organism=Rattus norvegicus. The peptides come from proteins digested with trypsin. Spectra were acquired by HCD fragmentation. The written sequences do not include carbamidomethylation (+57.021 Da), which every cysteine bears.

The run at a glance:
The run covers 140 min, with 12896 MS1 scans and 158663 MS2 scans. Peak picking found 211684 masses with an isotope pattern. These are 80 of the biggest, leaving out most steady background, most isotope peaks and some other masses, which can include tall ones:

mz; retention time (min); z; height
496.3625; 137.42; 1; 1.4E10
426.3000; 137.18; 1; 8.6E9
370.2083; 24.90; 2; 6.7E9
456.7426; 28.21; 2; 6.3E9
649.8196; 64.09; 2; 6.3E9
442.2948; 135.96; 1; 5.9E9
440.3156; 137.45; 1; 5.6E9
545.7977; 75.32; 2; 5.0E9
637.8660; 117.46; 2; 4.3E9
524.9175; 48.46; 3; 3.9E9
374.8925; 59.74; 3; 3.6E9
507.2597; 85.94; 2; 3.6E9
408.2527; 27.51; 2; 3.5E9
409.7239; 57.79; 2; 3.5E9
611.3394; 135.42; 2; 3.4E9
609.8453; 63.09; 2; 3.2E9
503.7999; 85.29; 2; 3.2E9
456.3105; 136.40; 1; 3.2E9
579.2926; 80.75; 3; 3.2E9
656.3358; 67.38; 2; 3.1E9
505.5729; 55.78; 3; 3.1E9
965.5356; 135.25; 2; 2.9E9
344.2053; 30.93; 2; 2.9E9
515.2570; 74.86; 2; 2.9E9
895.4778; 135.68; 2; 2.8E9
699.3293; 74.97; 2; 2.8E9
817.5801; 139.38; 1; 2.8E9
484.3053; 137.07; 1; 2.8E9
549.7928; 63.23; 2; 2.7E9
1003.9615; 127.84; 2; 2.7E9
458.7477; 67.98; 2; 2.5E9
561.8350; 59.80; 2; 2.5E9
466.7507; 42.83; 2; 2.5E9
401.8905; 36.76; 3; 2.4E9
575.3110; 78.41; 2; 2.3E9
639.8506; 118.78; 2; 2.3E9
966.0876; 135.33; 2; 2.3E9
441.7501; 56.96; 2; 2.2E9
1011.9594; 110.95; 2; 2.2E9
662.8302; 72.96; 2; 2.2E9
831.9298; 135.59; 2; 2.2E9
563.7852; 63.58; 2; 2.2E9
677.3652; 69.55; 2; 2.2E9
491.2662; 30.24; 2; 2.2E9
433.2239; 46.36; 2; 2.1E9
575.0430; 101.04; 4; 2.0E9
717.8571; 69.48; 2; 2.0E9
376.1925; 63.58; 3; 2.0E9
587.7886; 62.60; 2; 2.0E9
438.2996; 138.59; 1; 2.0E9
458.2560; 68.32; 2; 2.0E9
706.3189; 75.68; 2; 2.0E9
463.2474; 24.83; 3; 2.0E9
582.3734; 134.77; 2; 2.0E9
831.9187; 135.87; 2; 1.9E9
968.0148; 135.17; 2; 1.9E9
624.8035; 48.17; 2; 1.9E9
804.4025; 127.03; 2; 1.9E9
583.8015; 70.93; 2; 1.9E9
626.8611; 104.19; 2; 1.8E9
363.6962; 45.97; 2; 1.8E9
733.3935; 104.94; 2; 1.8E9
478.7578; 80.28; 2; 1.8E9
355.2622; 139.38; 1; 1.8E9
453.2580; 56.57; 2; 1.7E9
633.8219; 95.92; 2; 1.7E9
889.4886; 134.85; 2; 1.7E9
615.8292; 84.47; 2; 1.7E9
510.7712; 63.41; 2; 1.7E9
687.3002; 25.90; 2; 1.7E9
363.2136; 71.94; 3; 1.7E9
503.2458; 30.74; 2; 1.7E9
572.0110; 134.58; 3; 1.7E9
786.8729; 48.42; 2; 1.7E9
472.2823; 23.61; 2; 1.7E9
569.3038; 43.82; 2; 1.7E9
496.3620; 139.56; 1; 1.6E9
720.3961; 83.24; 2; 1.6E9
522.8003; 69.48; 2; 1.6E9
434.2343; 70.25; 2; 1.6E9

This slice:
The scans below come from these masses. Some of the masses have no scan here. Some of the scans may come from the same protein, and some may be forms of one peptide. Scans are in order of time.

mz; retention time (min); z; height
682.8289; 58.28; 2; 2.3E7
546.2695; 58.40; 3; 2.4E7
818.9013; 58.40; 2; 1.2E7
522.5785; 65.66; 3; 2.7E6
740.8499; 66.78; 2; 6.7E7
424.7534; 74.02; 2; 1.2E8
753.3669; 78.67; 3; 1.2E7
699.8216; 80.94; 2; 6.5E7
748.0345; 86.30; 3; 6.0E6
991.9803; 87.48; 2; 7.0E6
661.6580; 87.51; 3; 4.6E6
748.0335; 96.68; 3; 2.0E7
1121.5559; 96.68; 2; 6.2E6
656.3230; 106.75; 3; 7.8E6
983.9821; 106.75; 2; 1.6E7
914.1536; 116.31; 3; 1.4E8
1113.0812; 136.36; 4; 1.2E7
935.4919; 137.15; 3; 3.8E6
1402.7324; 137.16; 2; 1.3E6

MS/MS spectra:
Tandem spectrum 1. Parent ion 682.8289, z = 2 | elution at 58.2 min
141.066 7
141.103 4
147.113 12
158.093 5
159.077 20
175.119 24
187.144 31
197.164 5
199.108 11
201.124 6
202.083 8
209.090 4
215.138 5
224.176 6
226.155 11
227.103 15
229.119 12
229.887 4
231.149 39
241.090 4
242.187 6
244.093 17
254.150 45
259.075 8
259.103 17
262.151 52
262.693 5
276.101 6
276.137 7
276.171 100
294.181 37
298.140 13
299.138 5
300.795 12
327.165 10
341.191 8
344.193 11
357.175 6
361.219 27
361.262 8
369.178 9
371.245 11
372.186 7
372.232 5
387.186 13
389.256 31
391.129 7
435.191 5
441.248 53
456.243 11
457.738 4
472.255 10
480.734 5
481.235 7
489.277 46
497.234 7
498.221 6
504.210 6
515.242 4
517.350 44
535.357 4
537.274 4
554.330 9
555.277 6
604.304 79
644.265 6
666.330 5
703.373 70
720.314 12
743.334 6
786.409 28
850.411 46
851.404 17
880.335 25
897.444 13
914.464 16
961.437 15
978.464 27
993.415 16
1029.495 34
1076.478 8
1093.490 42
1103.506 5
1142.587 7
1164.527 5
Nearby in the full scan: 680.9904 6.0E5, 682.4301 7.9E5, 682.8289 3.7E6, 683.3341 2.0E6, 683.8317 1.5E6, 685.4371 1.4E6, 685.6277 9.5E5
Sequence: GTLDQM[Oxidation]VDQVSR (99%)
From: Kynurenine formamidase (Afmid, M0RC77)
Labelled peaks:
141.066 → b2-H2O
158.093 → y1-NH3
159.077 → b2
175.119 → y1
187.144 → int(TL-CO)
201.124 → int(LD-CO)
215.138 → int(TL)
229.119 → int(LD)
244.093 → int(DQ)
254.150 → b3-H2O
262.151 → y2
276.101 → int(QM[Oxidation])
344.193 → y3-NH3
357.175 → int(LDQ)
361.219 → y3
369.178 → b4-H2O
387.186 → b4
391.129 → int(DQM[Oxidation])
472.255 → y4-NH3
480.734 → y8-H2O++
489.277 → y4
497.234 → b5-H2O
498.221 → b5-NH3
504.210 → int(LDQM[Oxidation])
515.242 → b5
604.304 → y5
644.265 → b6-H2O
703.373 → y6
743.334 → b7-H2O
786.409 → y7-CH4SO
850.411 → y7
914.464 → y8-CH4SO
961.437 → y8-NH3
978.464 → y8
1029.495 → y9-CH4SO
1076.478 → y9-NH3
1093.490 → y9
1103.506 → b10

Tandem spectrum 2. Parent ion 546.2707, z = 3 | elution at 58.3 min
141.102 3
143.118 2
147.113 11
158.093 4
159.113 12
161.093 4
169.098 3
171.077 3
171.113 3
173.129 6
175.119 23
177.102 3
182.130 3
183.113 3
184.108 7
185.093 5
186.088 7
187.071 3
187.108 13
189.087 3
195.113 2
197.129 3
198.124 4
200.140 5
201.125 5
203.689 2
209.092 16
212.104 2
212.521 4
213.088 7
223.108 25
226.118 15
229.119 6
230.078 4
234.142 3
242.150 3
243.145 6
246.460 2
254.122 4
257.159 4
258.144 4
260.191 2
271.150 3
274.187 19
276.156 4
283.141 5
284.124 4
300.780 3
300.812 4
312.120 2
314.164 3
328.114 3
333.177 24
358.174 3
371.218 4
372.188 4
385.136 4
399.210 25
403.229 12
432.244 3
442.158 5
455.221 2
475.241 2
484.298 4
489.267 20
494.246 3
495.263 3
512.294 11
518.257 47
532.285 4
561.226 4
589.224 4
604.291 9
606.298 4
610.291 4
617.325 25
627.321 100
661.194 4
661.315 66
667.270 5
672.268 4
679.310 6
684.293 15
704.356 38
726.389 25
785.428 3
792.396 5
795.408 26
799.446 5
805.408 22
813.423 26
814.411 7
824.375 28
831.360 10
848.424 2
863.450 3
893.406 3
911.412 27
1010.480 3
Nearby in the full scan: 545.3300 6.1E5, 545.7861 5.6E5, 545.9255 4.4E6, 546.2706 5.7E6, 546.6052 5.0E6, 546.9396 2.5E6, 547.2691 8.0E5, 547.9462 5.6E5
Sequence: RNQLDVSYGDGVGEK (99%)
From: Kynurenine formamidase (Afmid, M0RC77)
Labelled peaks:
147.113 → y1
159.113 → int(VS-CO)
169.098 → int(VS-H2O)
187.071 → int(GE)
187.108 → int(VS)
201.125 → int(LD-CO)
229.119 → int(LD)
230.078 → int(GDG)
242.150 → int(QL)
254.122 → b2-NH3
258.144 → y2-H2O
271.150 → b2
276.156 → y2
314.164 → b5++
333.177 → y3
371.218 → a3
399.210 → b3
432.244 → y4
484.298 → a4
489.267 → y5
495.263 → b4-NH3
512.294 → b4
604.291 → y6
610.291 → b5-NH3
627.321 → b5
661.315 → y7
726.389 → b6
785.428 → a7
795.408 → b7-H2O
813.423 → b7
824.375 → y8
893.406 → y9-H2O
911.412 → y9
1010.480 → y10

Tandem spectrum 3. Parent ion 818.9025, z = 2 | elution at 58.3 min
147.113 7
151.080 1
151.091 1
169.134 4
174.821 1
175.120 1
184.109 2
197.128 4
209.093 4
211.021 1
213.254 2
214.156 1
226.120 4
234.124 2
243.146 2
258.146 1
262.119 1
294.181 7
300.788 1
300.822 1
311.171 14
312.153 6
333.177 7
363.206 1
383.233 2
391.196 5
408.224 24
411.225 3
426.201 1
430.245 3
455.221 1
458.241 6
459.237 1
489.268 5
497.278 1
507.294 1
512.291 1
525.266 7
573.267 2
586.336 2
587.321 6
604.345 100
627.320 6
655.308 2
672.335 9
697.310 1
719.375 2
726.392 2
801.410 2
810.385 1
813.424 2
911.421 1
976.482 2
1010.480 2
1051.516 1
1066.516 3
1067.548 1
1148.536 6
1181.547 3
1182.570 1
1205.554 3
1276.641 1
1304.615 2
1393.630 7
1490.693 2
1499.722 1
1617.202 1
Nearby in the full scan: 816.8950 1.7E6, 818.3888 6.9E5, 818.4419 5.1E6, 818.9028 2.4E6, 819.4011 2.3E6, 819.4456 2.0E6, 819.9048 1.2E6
Same neutral mass as scan 2, at another charge and at about the same time. Recurring here: that scan's b5, b6, b7, y1, y3, y5, y9 and y10.
Sequence: RNQLDVSYGDGVGEK (99%)
From: Kynurenine formamidase (Afmid, M0RC77)
Labelled peaks:
147.113 → y1
258.146 → y2-H2O
333.177 → y3
489.268 → y5
512.291 → b4
627.320 → b5
726.392 → b6
810.385 → precursor-NH3++
813.424 → b7
911.421 → y9
976.482 → b8
1010.480 → y10
1148.536 → b10
1205.554 → b11
1304.615 → b12
1490.693 → b14

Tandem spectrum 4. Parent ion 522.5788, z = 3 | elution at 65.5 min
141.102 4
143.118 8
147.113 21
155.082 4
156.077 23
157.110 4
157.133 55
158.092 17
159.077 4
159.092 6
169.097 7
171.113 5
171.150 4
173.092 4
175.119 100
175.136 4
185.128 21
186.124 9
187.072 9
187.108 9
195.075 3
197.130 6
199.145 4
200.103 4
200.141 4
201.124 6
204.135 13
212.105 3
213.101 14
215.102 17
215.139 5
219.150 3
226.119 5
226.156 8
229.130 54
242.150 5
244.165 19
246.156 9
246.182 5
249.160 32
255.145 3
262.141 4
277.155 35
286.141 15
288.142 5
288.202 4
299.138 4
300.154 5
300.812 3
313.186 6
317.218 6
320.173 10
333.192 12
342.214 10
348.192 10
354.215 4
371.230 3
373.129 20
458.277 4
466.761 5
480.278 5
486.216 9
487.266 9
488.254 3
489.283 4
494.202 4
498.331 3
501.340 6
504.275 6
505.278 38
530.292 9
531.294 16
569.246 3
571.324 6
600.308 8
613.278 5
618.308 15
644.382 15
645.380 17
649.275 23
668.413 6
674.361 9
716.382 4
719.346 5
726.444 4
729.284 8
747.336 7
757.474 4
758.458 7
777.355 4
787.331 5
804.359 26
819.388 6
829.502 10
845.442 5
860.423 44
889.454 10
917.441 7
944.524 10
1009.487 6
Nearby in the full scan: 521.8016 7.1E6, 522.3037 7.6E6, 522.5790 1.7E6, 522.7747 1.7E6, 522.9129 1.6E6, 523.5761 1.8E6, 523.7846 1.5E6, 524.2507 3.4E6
Sequence: RYPSNEGIYLCGH (99%)
From: Kynurenine formamidase (Afmid, M0RC77)
Labelled peaks:
156.077 → y1
187.072 → y3++
213.101 → y2
320.173 → b2
373.129 → y3
486.216 → y4
618.308 → b5
649.275 → y5
719.346 → a6
747.336 → b6
787.331 → b7-NH3
804.359 → b7
819.388 → y7
889.454 → a8
917.441 → b8

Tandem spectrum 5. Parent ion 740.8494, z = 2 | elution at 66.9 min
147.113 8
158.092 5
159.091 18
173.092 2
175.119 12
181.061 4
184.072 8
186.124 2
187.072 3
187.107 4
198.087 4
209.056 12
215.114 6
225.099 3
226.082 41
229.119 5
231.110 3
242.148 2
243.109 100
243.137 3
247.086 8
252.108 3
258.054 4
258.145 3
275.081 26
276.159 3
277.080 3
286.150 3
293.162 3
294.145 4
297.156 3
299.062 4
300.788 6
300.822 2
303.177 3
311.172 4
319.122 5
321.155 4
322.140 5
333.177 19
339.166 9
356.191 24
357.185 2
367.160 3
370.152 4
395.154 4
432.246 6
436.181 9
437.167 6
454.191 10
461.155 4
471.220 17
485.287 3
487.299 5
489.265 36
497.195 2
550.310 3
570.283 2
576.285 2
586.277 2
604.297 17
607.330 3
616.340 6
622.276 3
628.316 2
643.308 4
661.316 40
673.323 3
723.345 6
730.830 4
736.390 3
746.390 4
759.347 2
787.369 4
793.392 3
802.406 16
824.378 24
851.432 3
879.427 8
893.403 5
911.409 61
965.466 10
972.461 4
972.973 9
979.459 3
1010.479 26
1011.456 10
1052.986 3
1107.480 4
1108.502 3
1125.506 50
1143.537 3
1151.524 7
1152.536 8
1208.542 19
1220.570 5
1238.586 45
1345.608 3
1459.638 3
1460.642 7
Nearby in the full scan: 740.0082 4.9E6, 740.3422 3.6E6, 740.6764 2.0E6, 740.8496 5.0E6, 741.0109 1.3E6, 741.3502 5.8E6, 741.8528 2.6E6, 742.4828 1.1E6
Against scan 2, this peptide measures about 156.11 Da lighter. Shared peaks include that scan's y3, y4, y5, y6, y7, y8, y9 and y10. Shifted by that mass: that scan's b3 to 243.109 (b2 here), b4 to 356.191 (b3 here), b5 to 471.220 (b4 here), b6 to 570.283 (b5 here).
Sequence: NQLDVSYGDGVGEK (99%)
From: Kynurenine formamidase (Afmid, M0RC77)
Labelled peaks:
147.113 → y1
187.072 → int(GE)
187.107 → int(VS)
215.114 → a2
225.099 → b2-H2O
226.082 → b2-NH3
229.119 → int(LD)
242.148 → int(QL)
243.109 → b2
258.145 → y2-H2O
333.177 → y3
339.166 → b3-NH3
356.191 → b3
432.246 → y4
454.191 → b4-NH3
471.220 → b4
489.265 → y5
570.283 → b5
586.277 → y6-H2O
604.297 → y6
643.308 → y7-H2O
661.316 → y7
824.378 → y8
893.403 → y9-H2O
911.409 → y9
1010.479 → y10
1125.506 → y11
1220.570 → y12-H2O
1238.586 → y12
Further peaks fit a co-eluting peptide: NCWGKIGGHGGEYGEEALQR, charge 3, m/z 740.01; its peaks: y1 175.119, b2 275.081, y2 303.177, y4 487.299, y5 616.340, y7 802.406, y8 965.466, y12 1345.608

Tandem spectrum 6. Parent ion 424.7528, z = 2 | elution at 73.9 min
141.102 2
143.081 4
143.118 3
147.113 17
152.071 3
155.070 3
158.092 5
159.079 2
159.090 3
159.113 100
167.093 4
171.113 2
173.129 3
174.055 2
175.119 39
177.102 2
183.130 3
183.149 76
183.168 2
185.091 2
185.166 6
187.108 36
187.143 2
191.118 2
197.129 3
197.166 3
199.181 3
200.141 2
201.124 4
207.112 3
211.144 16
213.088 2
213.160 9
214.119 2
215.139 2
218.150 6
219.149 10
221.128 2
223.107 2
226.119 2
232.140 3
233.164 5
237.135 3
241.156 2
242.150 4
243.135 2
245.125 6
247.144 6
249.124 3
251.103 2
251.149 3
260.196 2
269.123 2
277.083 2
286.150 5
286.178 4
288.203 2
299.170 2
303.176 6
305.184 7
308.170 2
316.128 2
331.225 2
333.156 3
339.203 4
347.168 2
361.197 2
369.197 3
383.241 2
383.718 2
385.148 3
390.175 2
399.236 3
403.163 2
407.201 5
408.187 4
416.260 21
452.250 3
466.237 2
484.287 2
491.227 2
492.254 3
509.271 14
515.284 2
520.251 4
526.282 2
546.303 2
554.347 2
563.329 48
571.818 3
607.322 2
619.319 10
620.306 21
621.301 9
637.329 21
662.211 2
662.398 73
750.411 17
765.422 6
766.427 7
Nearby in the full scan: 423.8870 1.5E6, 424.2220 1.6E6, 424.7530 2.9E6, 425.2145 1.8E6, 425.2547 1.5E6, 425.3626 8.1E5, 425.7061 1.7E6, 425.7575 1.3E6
Sequence: SVVFLQR (75%)
From: Kynurenine formamidase (Afmid, M0RC77), if the peptide is right
Labelled peaks:
158.092 → y1-NH3
159.113 → a2
175.119 → y1
187.108 → b2
219.149 → int(VF-CO)
242.150 → int(LQ)
247.144 → int(VF)
286.150 → y2-NH3
286.178 → b3
303.176 → y2
399.236 → y3-NH3
416.260 → y3
546.303 → y4-NH3
563.329 → y4
662.398 → y5

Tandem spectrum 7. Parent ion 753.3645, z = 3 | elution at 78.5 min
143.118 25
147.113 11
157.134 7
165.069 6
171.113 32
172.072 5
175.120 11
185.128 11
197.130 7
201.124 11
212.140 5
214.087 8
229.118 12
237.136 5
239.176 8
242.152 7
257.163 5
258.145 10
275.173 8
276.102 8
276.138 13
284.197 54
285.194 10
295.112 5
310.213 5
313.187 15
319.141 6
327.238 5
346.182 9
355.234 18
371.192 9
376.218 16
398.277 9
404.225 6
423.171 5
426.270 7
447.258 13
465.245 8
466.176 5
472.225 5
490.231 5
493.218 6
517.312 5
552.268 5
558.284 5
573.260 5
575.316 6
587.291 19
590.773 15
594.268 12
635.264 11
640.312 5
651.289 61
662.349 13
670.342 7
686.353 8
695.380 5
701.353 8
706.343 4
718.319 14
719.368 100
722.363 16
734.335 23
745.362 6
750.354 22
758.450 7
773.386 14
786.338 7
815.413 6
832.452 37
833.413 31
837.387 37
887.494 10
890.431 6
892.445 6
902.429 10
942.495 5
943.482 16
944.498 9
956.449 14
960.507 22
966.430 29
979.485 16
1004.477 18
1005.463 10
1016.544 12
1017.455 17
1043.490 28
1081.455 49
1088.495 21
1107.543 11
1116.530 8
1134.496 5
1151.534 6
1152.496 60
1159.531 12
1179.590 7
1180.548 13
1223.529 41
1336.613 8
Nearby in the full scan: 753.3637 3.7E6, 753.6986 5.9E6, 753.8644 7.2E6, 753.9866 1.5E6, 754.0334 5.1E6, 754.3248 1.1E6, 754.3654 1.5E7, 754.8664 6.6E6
Sequence: M[Oxidation]KTEEVVGNFM[Oxidation]QIGSQATQK (99%)
From: Kynurenine formamidase (Afmid, M0RC77)
Labelled peaks:
147.113 → y1
212.140 → b2-CH4SO
257.163 → y2-H2O
258.145 → y2-NH3
275.173 → y2
276.138 → b2
313.187 → b3-CH4SO
319.141 → int(GNF)
376.218 → y3
423.171 → int(FM[Oxidation]Q)
447.258 → y4
466.176 → int(GNFM[Oxidation])
558.284 → y5-NH3
575.316 → y5
635.264 → b5
662.349 → y6
670.342 → b6-CH4SO
701.353 → y7-H2O
706.343 → a6
719.368 → y7
734.335 → b6
815.413 → y8-NH3
832.452 → y8
833.413 → b7
890.431 → b8
942.495 → y9-H2O
943.482 → y9-NH3
960.507 → y9
1004.477 → b9
1107.543 → y10
1134.496 → b10-NH3
1151.534 → b10

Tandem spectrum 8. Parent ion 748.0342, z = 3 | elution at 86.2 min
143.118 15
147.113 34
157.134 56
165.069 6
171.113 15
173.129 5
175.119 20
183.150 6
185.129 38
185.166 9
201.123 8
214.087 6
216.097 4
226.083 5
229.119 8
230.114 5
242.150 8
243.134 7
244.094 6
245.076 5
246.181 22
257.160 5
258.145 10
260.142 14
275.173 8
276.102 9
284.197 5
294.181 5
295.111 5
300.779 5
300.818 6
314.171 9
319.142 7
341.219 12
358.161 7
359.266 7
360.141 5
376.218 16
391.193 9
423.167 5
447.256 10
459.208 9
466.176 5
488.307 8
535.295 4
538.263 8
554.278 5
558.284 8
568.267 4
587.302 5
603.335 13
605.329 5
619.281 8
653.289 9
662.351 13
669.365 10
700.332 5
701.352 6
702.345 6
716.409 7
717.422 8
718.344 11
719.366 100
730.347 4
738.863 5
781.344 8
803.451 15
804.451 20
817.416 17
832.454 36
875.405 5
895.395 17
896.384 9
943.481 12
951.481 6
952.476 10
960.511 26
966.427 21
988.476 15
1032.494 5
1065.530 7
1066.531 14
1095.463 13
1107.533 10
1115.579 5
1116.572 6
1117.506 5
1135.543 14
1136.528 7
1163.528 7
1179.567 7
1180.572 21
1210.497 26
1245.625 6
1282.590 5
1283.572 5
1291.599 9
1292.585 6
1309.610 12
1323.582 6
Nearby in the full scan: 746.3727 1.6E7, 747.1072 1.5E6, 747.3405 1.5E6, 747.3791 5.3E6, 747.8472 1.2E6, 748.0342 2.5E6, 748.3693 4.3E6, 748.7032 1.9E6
Against scan 7, this peptide measures about 15.99 Da lighter. Shared peaks include that scan's y2, y3, y4, y6, y7, y8, y9 and y10. Moved by the same mass: that scan's b2 to 260.142, b5 to 619.281, b6 to 718.344, b7 to 817.416, b9 to 988.476.
Sequence: MKTEEVVGNFM[Oxidation]QIGSQATQK (99%)
From: Kynurenine formamidase (Afmid, M0RC77)
Labelled peaks:
147.113 → y1
257.160 → y2-H2O
258.145 → y2-NH3
260.142 → b2
275.173 → y2
319.142 → int(GNF)
358.161 → int(EEV)
360.141 → int(TEE)
376.218 → y3
423.167 → int(FM[Oxidation]Q)
447.256 → y4
459.208 → int(TEEV)
466.176 → int(GNFM[Oxidation])
554.278 → y10++
558.284 → y5-NH3
568.267 → b10++
619.281 → b5
662.351 → y6
700.332 → b6-H2O
701.352 → y7-H2O
702.345 → y7-NH3
718.344 → b6
719.366 → y7
817.416 → b7
832.454 → y8
943.481 → y9-NH3
960.511 → y9
988.476 → b9
1107.533 → y10
1135.543 → b10
1282.590 → b11

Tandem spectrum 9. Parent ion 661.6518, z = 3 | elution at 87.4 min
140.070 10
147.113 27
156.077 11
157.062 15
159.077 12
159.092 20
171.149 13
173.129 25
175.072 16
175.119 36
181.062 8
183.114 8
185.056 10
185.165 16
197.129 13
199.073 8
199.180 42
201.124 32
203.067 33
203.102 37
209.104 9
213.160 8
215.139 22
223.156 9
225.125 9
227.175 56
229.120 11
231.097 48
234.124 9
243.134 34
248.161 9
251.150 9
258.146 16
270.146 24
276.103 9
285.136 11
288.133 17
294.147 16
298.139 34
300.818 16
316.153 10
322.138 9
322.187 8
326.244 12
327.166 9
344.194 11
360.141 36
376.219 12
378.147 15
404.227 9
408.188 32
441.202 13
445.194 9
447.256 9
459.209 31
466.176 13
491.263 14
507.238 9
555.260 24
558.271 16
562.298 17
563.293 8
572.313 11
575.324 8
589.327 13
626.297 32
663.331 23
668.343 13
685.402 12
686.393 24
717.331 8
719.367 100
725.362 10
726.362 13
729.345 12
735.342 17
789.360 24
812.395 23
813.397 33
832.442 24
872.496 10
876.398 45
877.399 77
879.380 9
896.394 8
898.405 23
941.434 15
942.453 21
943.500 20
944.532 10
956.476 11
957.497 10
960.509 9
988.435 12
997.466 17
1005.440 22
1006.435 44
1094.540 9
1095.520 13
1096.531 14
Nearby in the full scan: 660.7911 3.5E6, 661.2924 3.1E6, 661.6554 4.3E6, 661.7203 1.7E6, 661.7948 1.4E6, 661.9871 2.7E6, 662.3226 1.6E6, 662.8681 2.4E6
Compared with scan 8, the neutral mass is about 259.15 Da lighter. Shared peaks include scan 8's y1, y3, y4, y7 and y9. Shifted by that mass: that scan's b5 to 360.141 (b3 here), b6 to 459.209 (b4 here), b7 to 558.271 (b5 here), b9 to 729.345 (b7 here).
Sequence: TEEVVGNFM[Oxidation]QIGSQATQK (99%)
From: Kynurenine formamidase (Afmid, M0RC77)
Labelled peaks:
147.113 → y1
203.102 → a2
231.097 → b2
258.146 → y2-NH3
360.141 → b3
376.219 → y3
441.202 → b4-H2O
447.256 → y4
459.209 → b4
466.176 → int(GNFM[Oxidation])
558.271 → b5
719.367 → y7
729.345 → b7
960.509 → y9
1005.440 → b9-H2O

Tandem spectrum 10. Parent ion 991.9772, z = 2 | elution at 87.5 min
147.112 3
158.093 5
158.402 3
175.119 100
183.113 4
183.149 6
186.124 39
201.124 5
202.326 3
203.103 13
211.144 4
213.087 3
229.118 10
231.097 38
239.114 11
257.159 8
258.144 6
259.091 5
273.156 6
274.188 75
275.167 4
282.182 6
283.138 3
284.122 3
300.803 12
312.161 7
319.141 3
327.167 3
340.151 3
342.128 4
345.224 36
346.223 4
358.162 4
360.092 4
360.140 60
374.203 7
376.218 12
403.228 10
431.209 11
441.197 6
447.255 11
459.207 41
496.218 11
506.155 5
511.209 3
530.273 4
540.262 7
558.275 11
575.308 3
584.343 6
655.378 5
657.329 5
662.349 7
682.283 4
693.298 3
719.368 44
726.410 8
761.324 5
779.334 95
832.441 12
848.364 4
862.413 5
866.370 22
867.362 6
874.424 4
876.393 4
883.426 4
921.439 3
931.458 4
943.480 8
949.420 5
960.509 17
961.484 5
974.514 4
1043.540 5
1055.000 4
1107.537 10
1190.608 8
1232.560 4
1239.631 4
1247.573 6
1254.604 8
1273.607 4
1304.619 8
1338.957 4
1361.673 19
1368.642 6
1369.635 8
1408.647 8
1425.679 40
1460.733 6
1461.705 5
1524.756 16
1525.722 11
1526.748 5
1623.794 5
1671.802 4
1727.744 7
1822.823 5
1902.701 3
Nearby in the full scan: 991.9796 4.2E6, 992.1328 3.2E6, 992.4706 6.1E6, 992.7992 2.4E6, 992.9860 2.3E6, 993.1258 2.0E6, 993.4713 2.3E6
The same neutral mass as scan 9, at another charge and at about the same time. Shared peaks include that scan's b3, b4, b5, y1, y3, y4, y7 and y9.
Sequence: TEEVVGNFM[Oxidation]QIGSQATQK (99%)
From: Kynurenine formamidase (Afmid, M0RC77)
Labelled peaks:
147.112 → y1
203.103 → a2
213.087 → b2-H2O
231.097 → b2
257.159 → y2-H2O
258.144 → y2-NH3
275.167 → y2
319.141 → int(GNF)
340.151 → int(EEV-H2O)
342.128 → b3-H2O
358.162 → int(EEV)
360.140 → b3
376.218 → y3
431.209 → a4
441.197 → b4-H2O
447.255 → y4
459.207 → b4
540.262 → b5-H2O
558.275 → b5
575.308 → y5
662.349 → y6
719.368 → y7
832.441 → y8
876.393 → b8
943.480 → y9-NH3
960.509 → y9
1043.540 → y10-CH4SO
1107.537 → y10
1190.608 → y11-CH4SO
1247.573 → b11-NH3
1254.604 → y11
1361.673 → y13-CH4SO
1368.642 → y12
1369.635 → y12 13C
1408.647 → b13
1425.679 → y13
1524.756 → y14
1623.794 → y15

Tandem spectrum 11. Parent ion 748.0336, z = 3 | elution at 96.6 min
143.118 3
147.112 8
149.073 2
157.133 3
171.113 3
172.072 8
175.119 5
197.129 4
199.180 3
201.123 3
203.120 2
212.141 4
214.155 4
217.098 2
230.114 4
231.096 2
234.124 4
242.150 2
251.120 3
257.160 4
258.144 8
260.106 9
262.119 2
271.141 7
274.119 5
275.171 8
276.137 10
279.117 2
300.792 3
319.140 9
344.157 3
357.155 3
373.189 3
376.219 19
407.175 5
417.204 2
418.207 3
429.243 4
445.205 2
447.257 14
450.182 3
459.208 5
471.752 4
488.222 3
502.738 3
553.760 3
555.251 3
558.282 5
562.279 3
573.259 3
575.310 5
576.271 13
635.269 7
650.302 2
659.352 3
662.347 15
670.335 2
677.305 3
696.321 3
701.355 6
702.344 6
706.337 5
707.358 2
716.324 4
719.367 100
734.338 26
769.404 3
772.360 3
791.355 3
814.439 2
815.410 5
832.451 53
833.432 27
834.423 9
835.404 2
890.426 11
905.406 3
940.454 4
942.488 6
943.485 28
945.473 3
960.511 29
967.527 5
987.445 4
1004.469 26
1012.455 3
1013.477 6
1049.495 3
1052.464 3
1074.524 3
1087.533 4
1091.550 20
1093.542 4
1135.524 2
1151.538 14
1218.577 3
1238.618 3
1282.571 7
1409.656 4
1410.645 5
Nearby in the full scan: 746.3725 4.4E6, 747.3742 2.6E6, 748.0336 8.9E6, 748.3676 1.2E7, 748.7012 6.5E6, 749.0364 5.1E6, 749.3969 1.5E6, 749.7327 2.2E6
Same precursor as scan 8, but 10 min later. A modification may sit on another residue here, which would move the fragments between the two sites. Recurring here: that scan's y1, y2, y3, y4, y6, y7, y8 and y9.
Sequence: M[Oxidation]KTEEVVGNFMQIGSQATQK (99%)
From: Kynurenine formamidase (Afmid, M0RC77)
Labelled peaks:
143.118 → int(IG-CO)
147.112 → y1
171.113 → int(IG)
172.072 → int(GN)
212.141 → b2-CH4SO
214.155 → int(QI-CO)
230.114 → int(TQ)
231.096 → int(TE)
234.124 → int(NF-CO)
242.150 → int(QI)
251.120 → int(FM-CO)
257.160 → y2-H2O
258.144 → y2-NH3
260.106 → int(MQ)
262.119 → int(NF)
271.141 → int(VGN)
275.171 → y2
276.137 → b2
279.117 → int(FM)
319.140 → int(GNF)
344.157 → int(GSQA)
373.189 → int(MQI)
376.219 → y3
407.175 → int(FMQ)
417.204 → b7++
418.207 → int(VGNF)
429.243 → y4-H2O
447.257 → y4
450.182 → int(GNFM)
459.208 → int(TEEV)
471.752 → y9-H2O++
502.738 → b9++
558.282 → y5-NH3
575.310 → y5
576.271 → b10++
635.269 → b5
662.347 → y6
670.335 → b6-CH4SO
701.355 → y7-H2O
702.344 → y7-NH3
716.324 → b6-H2O
719.367 → y7
734.338 → b6
769.404 → b7-CH4SO
814.439 → y8-H2O
832.451 → y8
890.426 → b8
943.485 → y9-NH3
960.511 → y9
987.445 → b9-NH3
1004.469 → b9
1074.524 → y10-NH3
1087.533 → b10-CH4SO
1091.550 → y10
1151.538 → b10
1218.577 → b11-CH4SO
1238.618 → y11
1282.571 → b11
1410.645 → b12

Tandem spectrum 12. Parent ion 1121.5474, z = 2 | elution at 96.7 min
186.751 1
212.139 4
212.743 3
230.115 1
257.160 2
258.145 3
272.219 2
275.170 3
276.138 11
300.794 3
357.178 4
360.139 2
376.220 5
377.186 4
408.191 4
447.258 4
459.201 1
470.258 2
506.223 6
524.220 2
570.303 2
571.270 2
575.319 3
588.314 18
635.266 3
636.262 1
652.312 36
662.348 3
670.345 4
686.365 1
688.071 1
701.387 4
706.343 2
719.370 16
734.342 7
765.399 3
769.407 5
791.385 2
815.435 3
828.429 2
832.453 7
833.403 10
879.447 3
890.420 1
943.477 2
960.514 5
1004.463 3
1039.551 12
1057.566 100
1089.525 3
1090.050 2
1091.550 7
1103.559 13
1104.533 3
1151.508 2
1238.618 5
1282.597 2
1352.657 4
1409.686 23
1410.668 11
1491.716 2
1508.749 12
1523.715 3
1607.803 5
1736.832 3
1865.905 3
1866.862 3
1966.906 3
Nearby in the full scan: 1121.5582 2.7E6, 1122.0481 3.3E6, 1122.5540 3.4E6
The same neutral mass as scan 8, at another charge, but 10 min later. A modification may sit on another residue here, which would move the fragments between the two sites. Shared peaks include that scan's b11, y2, y3, y4, y6, y7, y8 and y9.
Sequence: M[Oxidation]KTEEVVGNFMQIGSQATQK (99%)
From: Kynurenine formamidase (Afmid, M0RC77)
Labelled peaks:
212.139 → b2-CH4SO
257.160 → y2-H2O
258.145 → y2-NH3
275.170 → y2
276.138 → b2
360.139 → int(TEE)
376.220 → y3
377.186 → b3
447.258 → y4
506.223 → b4
571.270 → b5-CH4SO
575.319 → y5
635.266 → b5
662.348 → y6
670.345 → b6-CH4SO
706.343 → a6
719.370 → y7
734.342 → b6
769.407 → b7-CH4SO
815.435 → y8-NH3
832.453 → y8
833.403 → b7
890.420 → b8
943.477 → y9-NH3
960.514 → y9
1004.463 → b9
1091.550 → y10
1238.618 → y11
1282.597 → b11
1352.657 → y12
1409.686 → y13
1491.716 → y14-NH3
1508.749 → y14
1523.715 → b13
1607.803 → y15
1736.832 → y16
1865.905 → y17
1866.862 → b17

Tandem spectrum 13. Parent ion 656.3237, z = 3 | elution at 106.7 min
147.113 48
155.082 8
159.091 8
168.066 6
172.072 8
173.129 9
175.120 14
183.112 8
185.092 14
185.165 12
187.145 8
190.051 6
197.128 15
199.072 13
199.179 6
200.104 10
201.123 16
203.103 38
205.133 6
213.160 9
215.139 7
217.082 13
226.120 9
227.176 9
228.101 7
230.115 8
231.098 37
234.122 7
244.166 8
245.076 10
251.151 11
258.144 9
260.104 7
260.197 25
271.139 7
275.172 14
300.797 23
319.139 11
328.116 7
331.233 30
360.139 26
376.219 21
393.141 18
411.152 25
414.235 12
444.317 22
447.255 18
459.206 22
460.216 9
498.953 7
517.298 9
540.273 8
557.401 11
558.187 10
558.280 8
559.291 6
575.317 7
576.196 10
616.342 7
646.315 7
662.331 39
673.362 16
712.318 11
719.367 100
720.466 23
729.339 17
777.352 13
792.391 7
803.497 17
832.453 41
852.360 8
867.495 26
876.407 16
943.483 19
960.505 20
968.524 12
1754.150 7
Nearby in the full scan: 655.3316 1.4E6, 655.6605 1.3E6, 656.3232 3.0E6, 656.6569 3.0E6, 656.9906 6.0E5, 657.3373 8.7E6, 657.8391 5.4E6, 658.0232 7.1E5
Against scan 9, the neutral mass is about 15.98 Da lighter. Recurring here: that scan's b4, b5, b7, y1, y3, y4, y7 and y9.
Sequence: TEEVVGNFMQIGSQATQK (99%)
From: Kynurenine formamidase (Afmid, M0RC77)
Labelled peaks:
147.113 → y1
172.072 → int(GN)
200.104 → int(QA)
203.103 → a2
230.115 → int(TQ)
231.098 → b2
258.144 → y2-NH3
260.104 → int(MQ)
271.139 → int(VGN)
275.172 → y2
319.139 → int(GNF)
360.139 → b3
376.219 → y3
447.255 → y4
459.206 → b4
540.273 → b5-H2O
558.280 → b5
575.317 → y5
712.318 → b7-NH3
719.367 → y7
729.339 → b7
832.453 → y8
876.407 → b8
943.483 → y9-NH3
960.505 → y9

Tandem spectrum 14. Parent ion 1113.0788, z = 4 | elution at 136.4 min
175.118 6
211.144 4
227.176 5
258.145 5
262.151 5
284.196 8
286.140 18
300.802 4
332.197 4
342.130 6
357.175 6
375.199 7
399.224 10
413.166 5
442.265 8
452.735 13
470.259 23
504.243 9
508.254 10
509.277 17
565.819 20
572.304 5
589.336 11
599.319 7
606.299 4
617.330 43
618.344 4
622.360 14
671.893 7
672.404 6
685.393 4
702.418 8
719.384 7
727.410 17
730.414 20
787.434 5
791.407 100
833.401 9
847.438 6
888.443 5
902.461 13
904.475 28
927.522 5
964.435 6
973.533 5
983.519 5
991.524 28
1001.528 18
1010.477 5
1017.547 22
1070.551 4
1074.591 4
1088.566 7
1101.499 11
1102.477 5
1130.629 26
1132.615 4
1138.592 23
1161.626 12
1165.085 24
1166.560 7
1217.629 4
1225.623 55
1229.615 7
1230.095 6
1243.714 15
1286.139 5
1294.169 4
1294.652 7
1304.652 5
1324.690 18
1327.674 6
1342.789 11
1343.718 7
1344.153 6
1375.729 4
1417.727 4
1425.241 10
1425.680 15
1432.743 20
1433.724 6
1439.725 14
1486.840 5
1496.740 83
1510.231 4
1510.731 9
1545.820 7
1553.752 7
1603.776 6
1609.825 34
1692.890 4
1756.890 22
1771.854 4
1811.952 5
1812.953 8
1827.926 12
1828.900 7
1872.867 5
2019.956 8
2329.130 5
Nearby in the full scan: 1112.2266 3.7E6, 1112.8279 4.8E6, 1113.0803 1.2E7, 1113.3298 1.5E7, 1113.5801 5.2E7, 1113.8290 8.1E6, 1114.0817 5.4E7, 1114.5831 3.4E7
Sequence: HGVTPNIQGLLLVSGIYDLEPLVFTSQNDLLHMTLEDAER via the M+1 peak (98%)
From: Kynurenine formamidase (Afmid, M0RC77)
Labelled peaks:
175.118 → y1
258.145 → int(GVT)
284.196 → int(GLL)
375.199 → y3
452.735 → b9++
509.277 → b10++
565.819 → b11++
606.299 → b6
622.360 → b12++
671.893 → b13++
719.384 → b7
833.401 → y7
847.438 → b8
904.475 → b9
964.435 → y8
1010.477 → y17++
1017.547 → b10
1101.499 → y9
1130.629 → b11
1165.085 → y20++
1229.615 → y21++
1243.714 → b12
1286.139 → y22++
1327.674 → y11
1342.789 → b13
1425.680 → y12-NH3
1486.840 → b15
1510.231 → y26++
1510.731 → y26++ 13C
1553.752 → y27++
1872.867 → y16
2019.956 → y17
2329.130 → y20

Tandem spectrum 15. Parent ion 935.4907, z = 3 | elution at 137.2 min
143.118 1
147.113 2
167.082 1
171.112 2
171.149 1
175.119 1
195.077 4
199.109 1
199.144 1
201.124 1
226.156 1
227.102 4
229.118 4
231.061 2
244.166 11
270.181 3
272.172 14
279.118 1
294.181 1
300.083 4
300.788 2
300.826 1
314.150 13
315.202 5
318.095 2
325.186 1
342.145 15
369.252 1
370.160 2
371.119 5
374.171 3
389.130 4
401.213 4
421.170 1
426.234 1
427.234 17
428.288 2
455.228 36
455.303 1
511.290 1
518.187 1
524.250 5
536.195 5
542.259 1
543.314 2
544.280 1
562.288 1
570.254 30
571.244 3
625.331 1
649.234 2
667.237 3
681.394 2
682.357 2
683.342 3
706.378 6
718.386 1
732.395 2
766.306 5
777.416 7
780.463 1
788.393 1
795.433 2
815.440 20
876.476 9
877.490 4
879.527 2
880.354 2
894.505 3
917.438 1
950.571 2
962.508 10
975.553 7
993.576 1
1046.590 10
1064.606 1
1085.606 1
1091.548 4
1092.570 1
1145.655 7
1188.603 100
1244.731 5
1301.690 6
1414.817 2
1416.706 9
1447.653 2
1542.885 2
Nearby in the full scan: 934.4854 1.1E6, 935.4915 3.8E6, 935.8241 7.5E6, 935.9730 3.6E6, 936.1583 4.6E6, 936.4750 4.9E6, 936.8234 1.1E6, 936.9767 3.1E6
Sequence: DDSAFMVNPLTAQGIVVAVVAYDIAPK (99%)
From: Kynurenine formamidase (Afmid, M0RC77)
Labelled peaks:
147.113 → y1
226.156 → y2-H2O
231.061 → b2
244.166 → y2
270.181 → int(GIV)
300.083 → b3-H2O
315.202 → y3
318.095 → b3
325.186 → int(NPL)
369.252 → int(GIVV)
371.119 → b4-H2O
389.130 → b4
421.170 → int(DSAF)
426.234 → int(NPLT)
428.288 → y4
511.290 → int(PLTAQ)
518.187 → b5-H2O
536.195 → b5
543.314 → y5
649.234 → b6-H2O
667.237 → b6
706.378 → y6
766.306 → b7
777.416 → y7
876.476 → y8
880.354 → b8
975.553 → y9
1046.590 → y10
1145.655 → y11
1244.731 → y12
1414.817 → y14
1447.653 → b14
1542.885 → y15

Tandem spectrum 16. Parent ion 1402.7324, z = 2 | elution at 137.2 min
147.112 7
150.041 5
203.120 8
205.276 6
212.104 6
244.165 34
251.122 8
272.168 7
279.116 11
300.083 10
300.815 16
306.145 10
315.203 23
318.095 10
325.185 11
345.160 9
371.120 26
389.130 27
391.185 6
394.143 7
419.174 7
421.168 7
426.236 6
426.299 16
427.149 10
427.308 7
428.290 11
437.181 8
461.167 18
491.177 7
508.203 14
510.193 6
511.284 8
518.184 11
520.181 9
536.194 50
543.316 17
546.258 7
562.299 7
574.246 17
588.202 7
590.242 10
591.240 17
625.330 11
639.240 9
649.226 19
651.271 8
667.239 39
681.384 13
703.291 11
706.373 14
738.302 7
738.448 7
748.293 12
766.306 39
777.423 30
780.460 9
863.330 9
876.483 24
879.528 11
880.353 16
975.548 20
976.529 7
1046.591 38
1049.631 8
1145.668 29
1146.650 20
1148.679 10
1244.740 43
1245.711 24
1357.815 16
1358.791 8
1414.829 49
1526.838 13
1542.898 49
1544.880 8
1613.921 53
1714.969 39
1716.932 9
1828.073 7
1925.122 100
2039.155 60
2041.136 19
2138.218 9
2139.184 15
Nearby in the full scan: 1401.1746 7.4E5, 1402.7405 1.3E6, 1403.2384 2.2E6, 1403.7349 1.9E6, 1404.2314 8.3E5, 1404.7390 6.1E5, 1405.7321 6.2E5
The same neutral mass as scan 15, at another charge and at about the same time. Shared peaks include scan 15's y7, y8, y9, y10, y11, y12, y14 and y15.
Sequence: DDSAFMVNPLTAQGIVVAVVAYDIAPK (99%)
From: Kynurenine formamidase (Afmid, M0RC77)
Labelled peaks:
147.112 → y1
212.104 → int(NP)
244.165 → y2
251.122 → int(FM-CO)
279.116 → int(FM)
300.083 → b3-H2O
306.145 → int(SAF)
315.203 → y3
318.095 → b3
325.185 → int(NPL)
345.160 → int(MVN)
371.120 → b4-H2O
389.130 → b4
426.236 → int(NPLT)
428.290 → y4
508.203 → a5
511.284 → int(PLTAQ)
518.184 → b5-H2O
536.194 → b5
543.316 → y5
639.240 → a6
649.226 → b6-H2O
667.239 → b6
706.373 → y6
748.293 → b7-H2O
766.306 → b7
777.423 → y7
863.330 → b8-NH3
876.483 → y8
880.353 → b8
975.548 → y9
1046.591 → y10
1145.668 → y11
1244.740 → y12
1357.815 → y13
1414.829 → y14
1542.898 → y15
1613.921 → y16
1714.969 → y17
1828.073 → y18
1925.122 → y19
2039.155 → y20
2138.218 → y21

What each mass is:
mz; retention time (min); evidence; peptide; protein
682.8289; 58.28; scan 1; GTLDQM[Oxidation]VDQVSR; Afmid
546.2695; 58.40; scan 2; RNQLDVSYGDGVGEK; Afmid
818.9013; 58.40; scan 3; RNQLDVSYGDGVGEK; Afmid
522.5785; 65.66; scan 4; RYPSNEGIYLCGH; Afmid
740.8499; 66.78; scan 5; NQLDVSYGDGVGEK; Afmid
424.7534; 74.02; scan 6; SVVFLQR (uncertain); Afmid, if the peptide is right
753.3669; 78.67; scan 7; M[Oxidation]KTEEVVGNFM[Oxidation]QIGSQATQK; Afmid
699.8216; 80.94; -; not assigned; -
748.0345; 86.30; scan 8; MKTEEVVGNFM[Oxidation]QIGSQATQK; Afmid
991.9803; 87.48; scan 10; TEEVVGNFM[Oxidation]QIGSQATQK; Afmid
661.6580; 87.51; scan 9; TEEVVGNFM[Oxidation]QIGSQATQK; Afmid
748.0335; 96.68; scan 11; M[Oxidation]KTEEVVGNFMQIGSQATQK; Afmid
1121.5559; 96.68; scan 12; M[Oxidation]KTEEVVGNFMQIGSQATQK; Afmid
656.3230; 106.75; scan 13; TEEVVGNFMQIGSQATQK; Afmid
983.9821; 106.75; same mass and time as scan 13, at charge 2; TEEVVGNFMQIGSQATQK; Afmid
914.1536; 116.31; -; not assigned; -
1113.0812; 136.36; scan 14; HGVTPNIQGLLLVSGIYDLEPLVFTSQNDLLHMTLEDAER via the M+1 peak; Afmid
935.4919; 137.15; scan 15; DDSAFMVNPLTAQGIVVAVVAYDIAPK; Afmid
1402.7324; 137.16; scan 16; DDSAFMVNPLTAQGIVVAVVAYDIAPK; Afmid

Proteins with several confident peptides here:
- Scans 1, 2, 3, 4, 5, 7, 8, 9, 10, 11, 12, 13, 14, 15 and 16: 8 peptides of Kynurenine formamidase (Afmid, M0RC77). These scans cover residues 35-54, 60-74, 104-142, 150-162 and 180-219 of its 306 residues. Scan 6 may belong here too.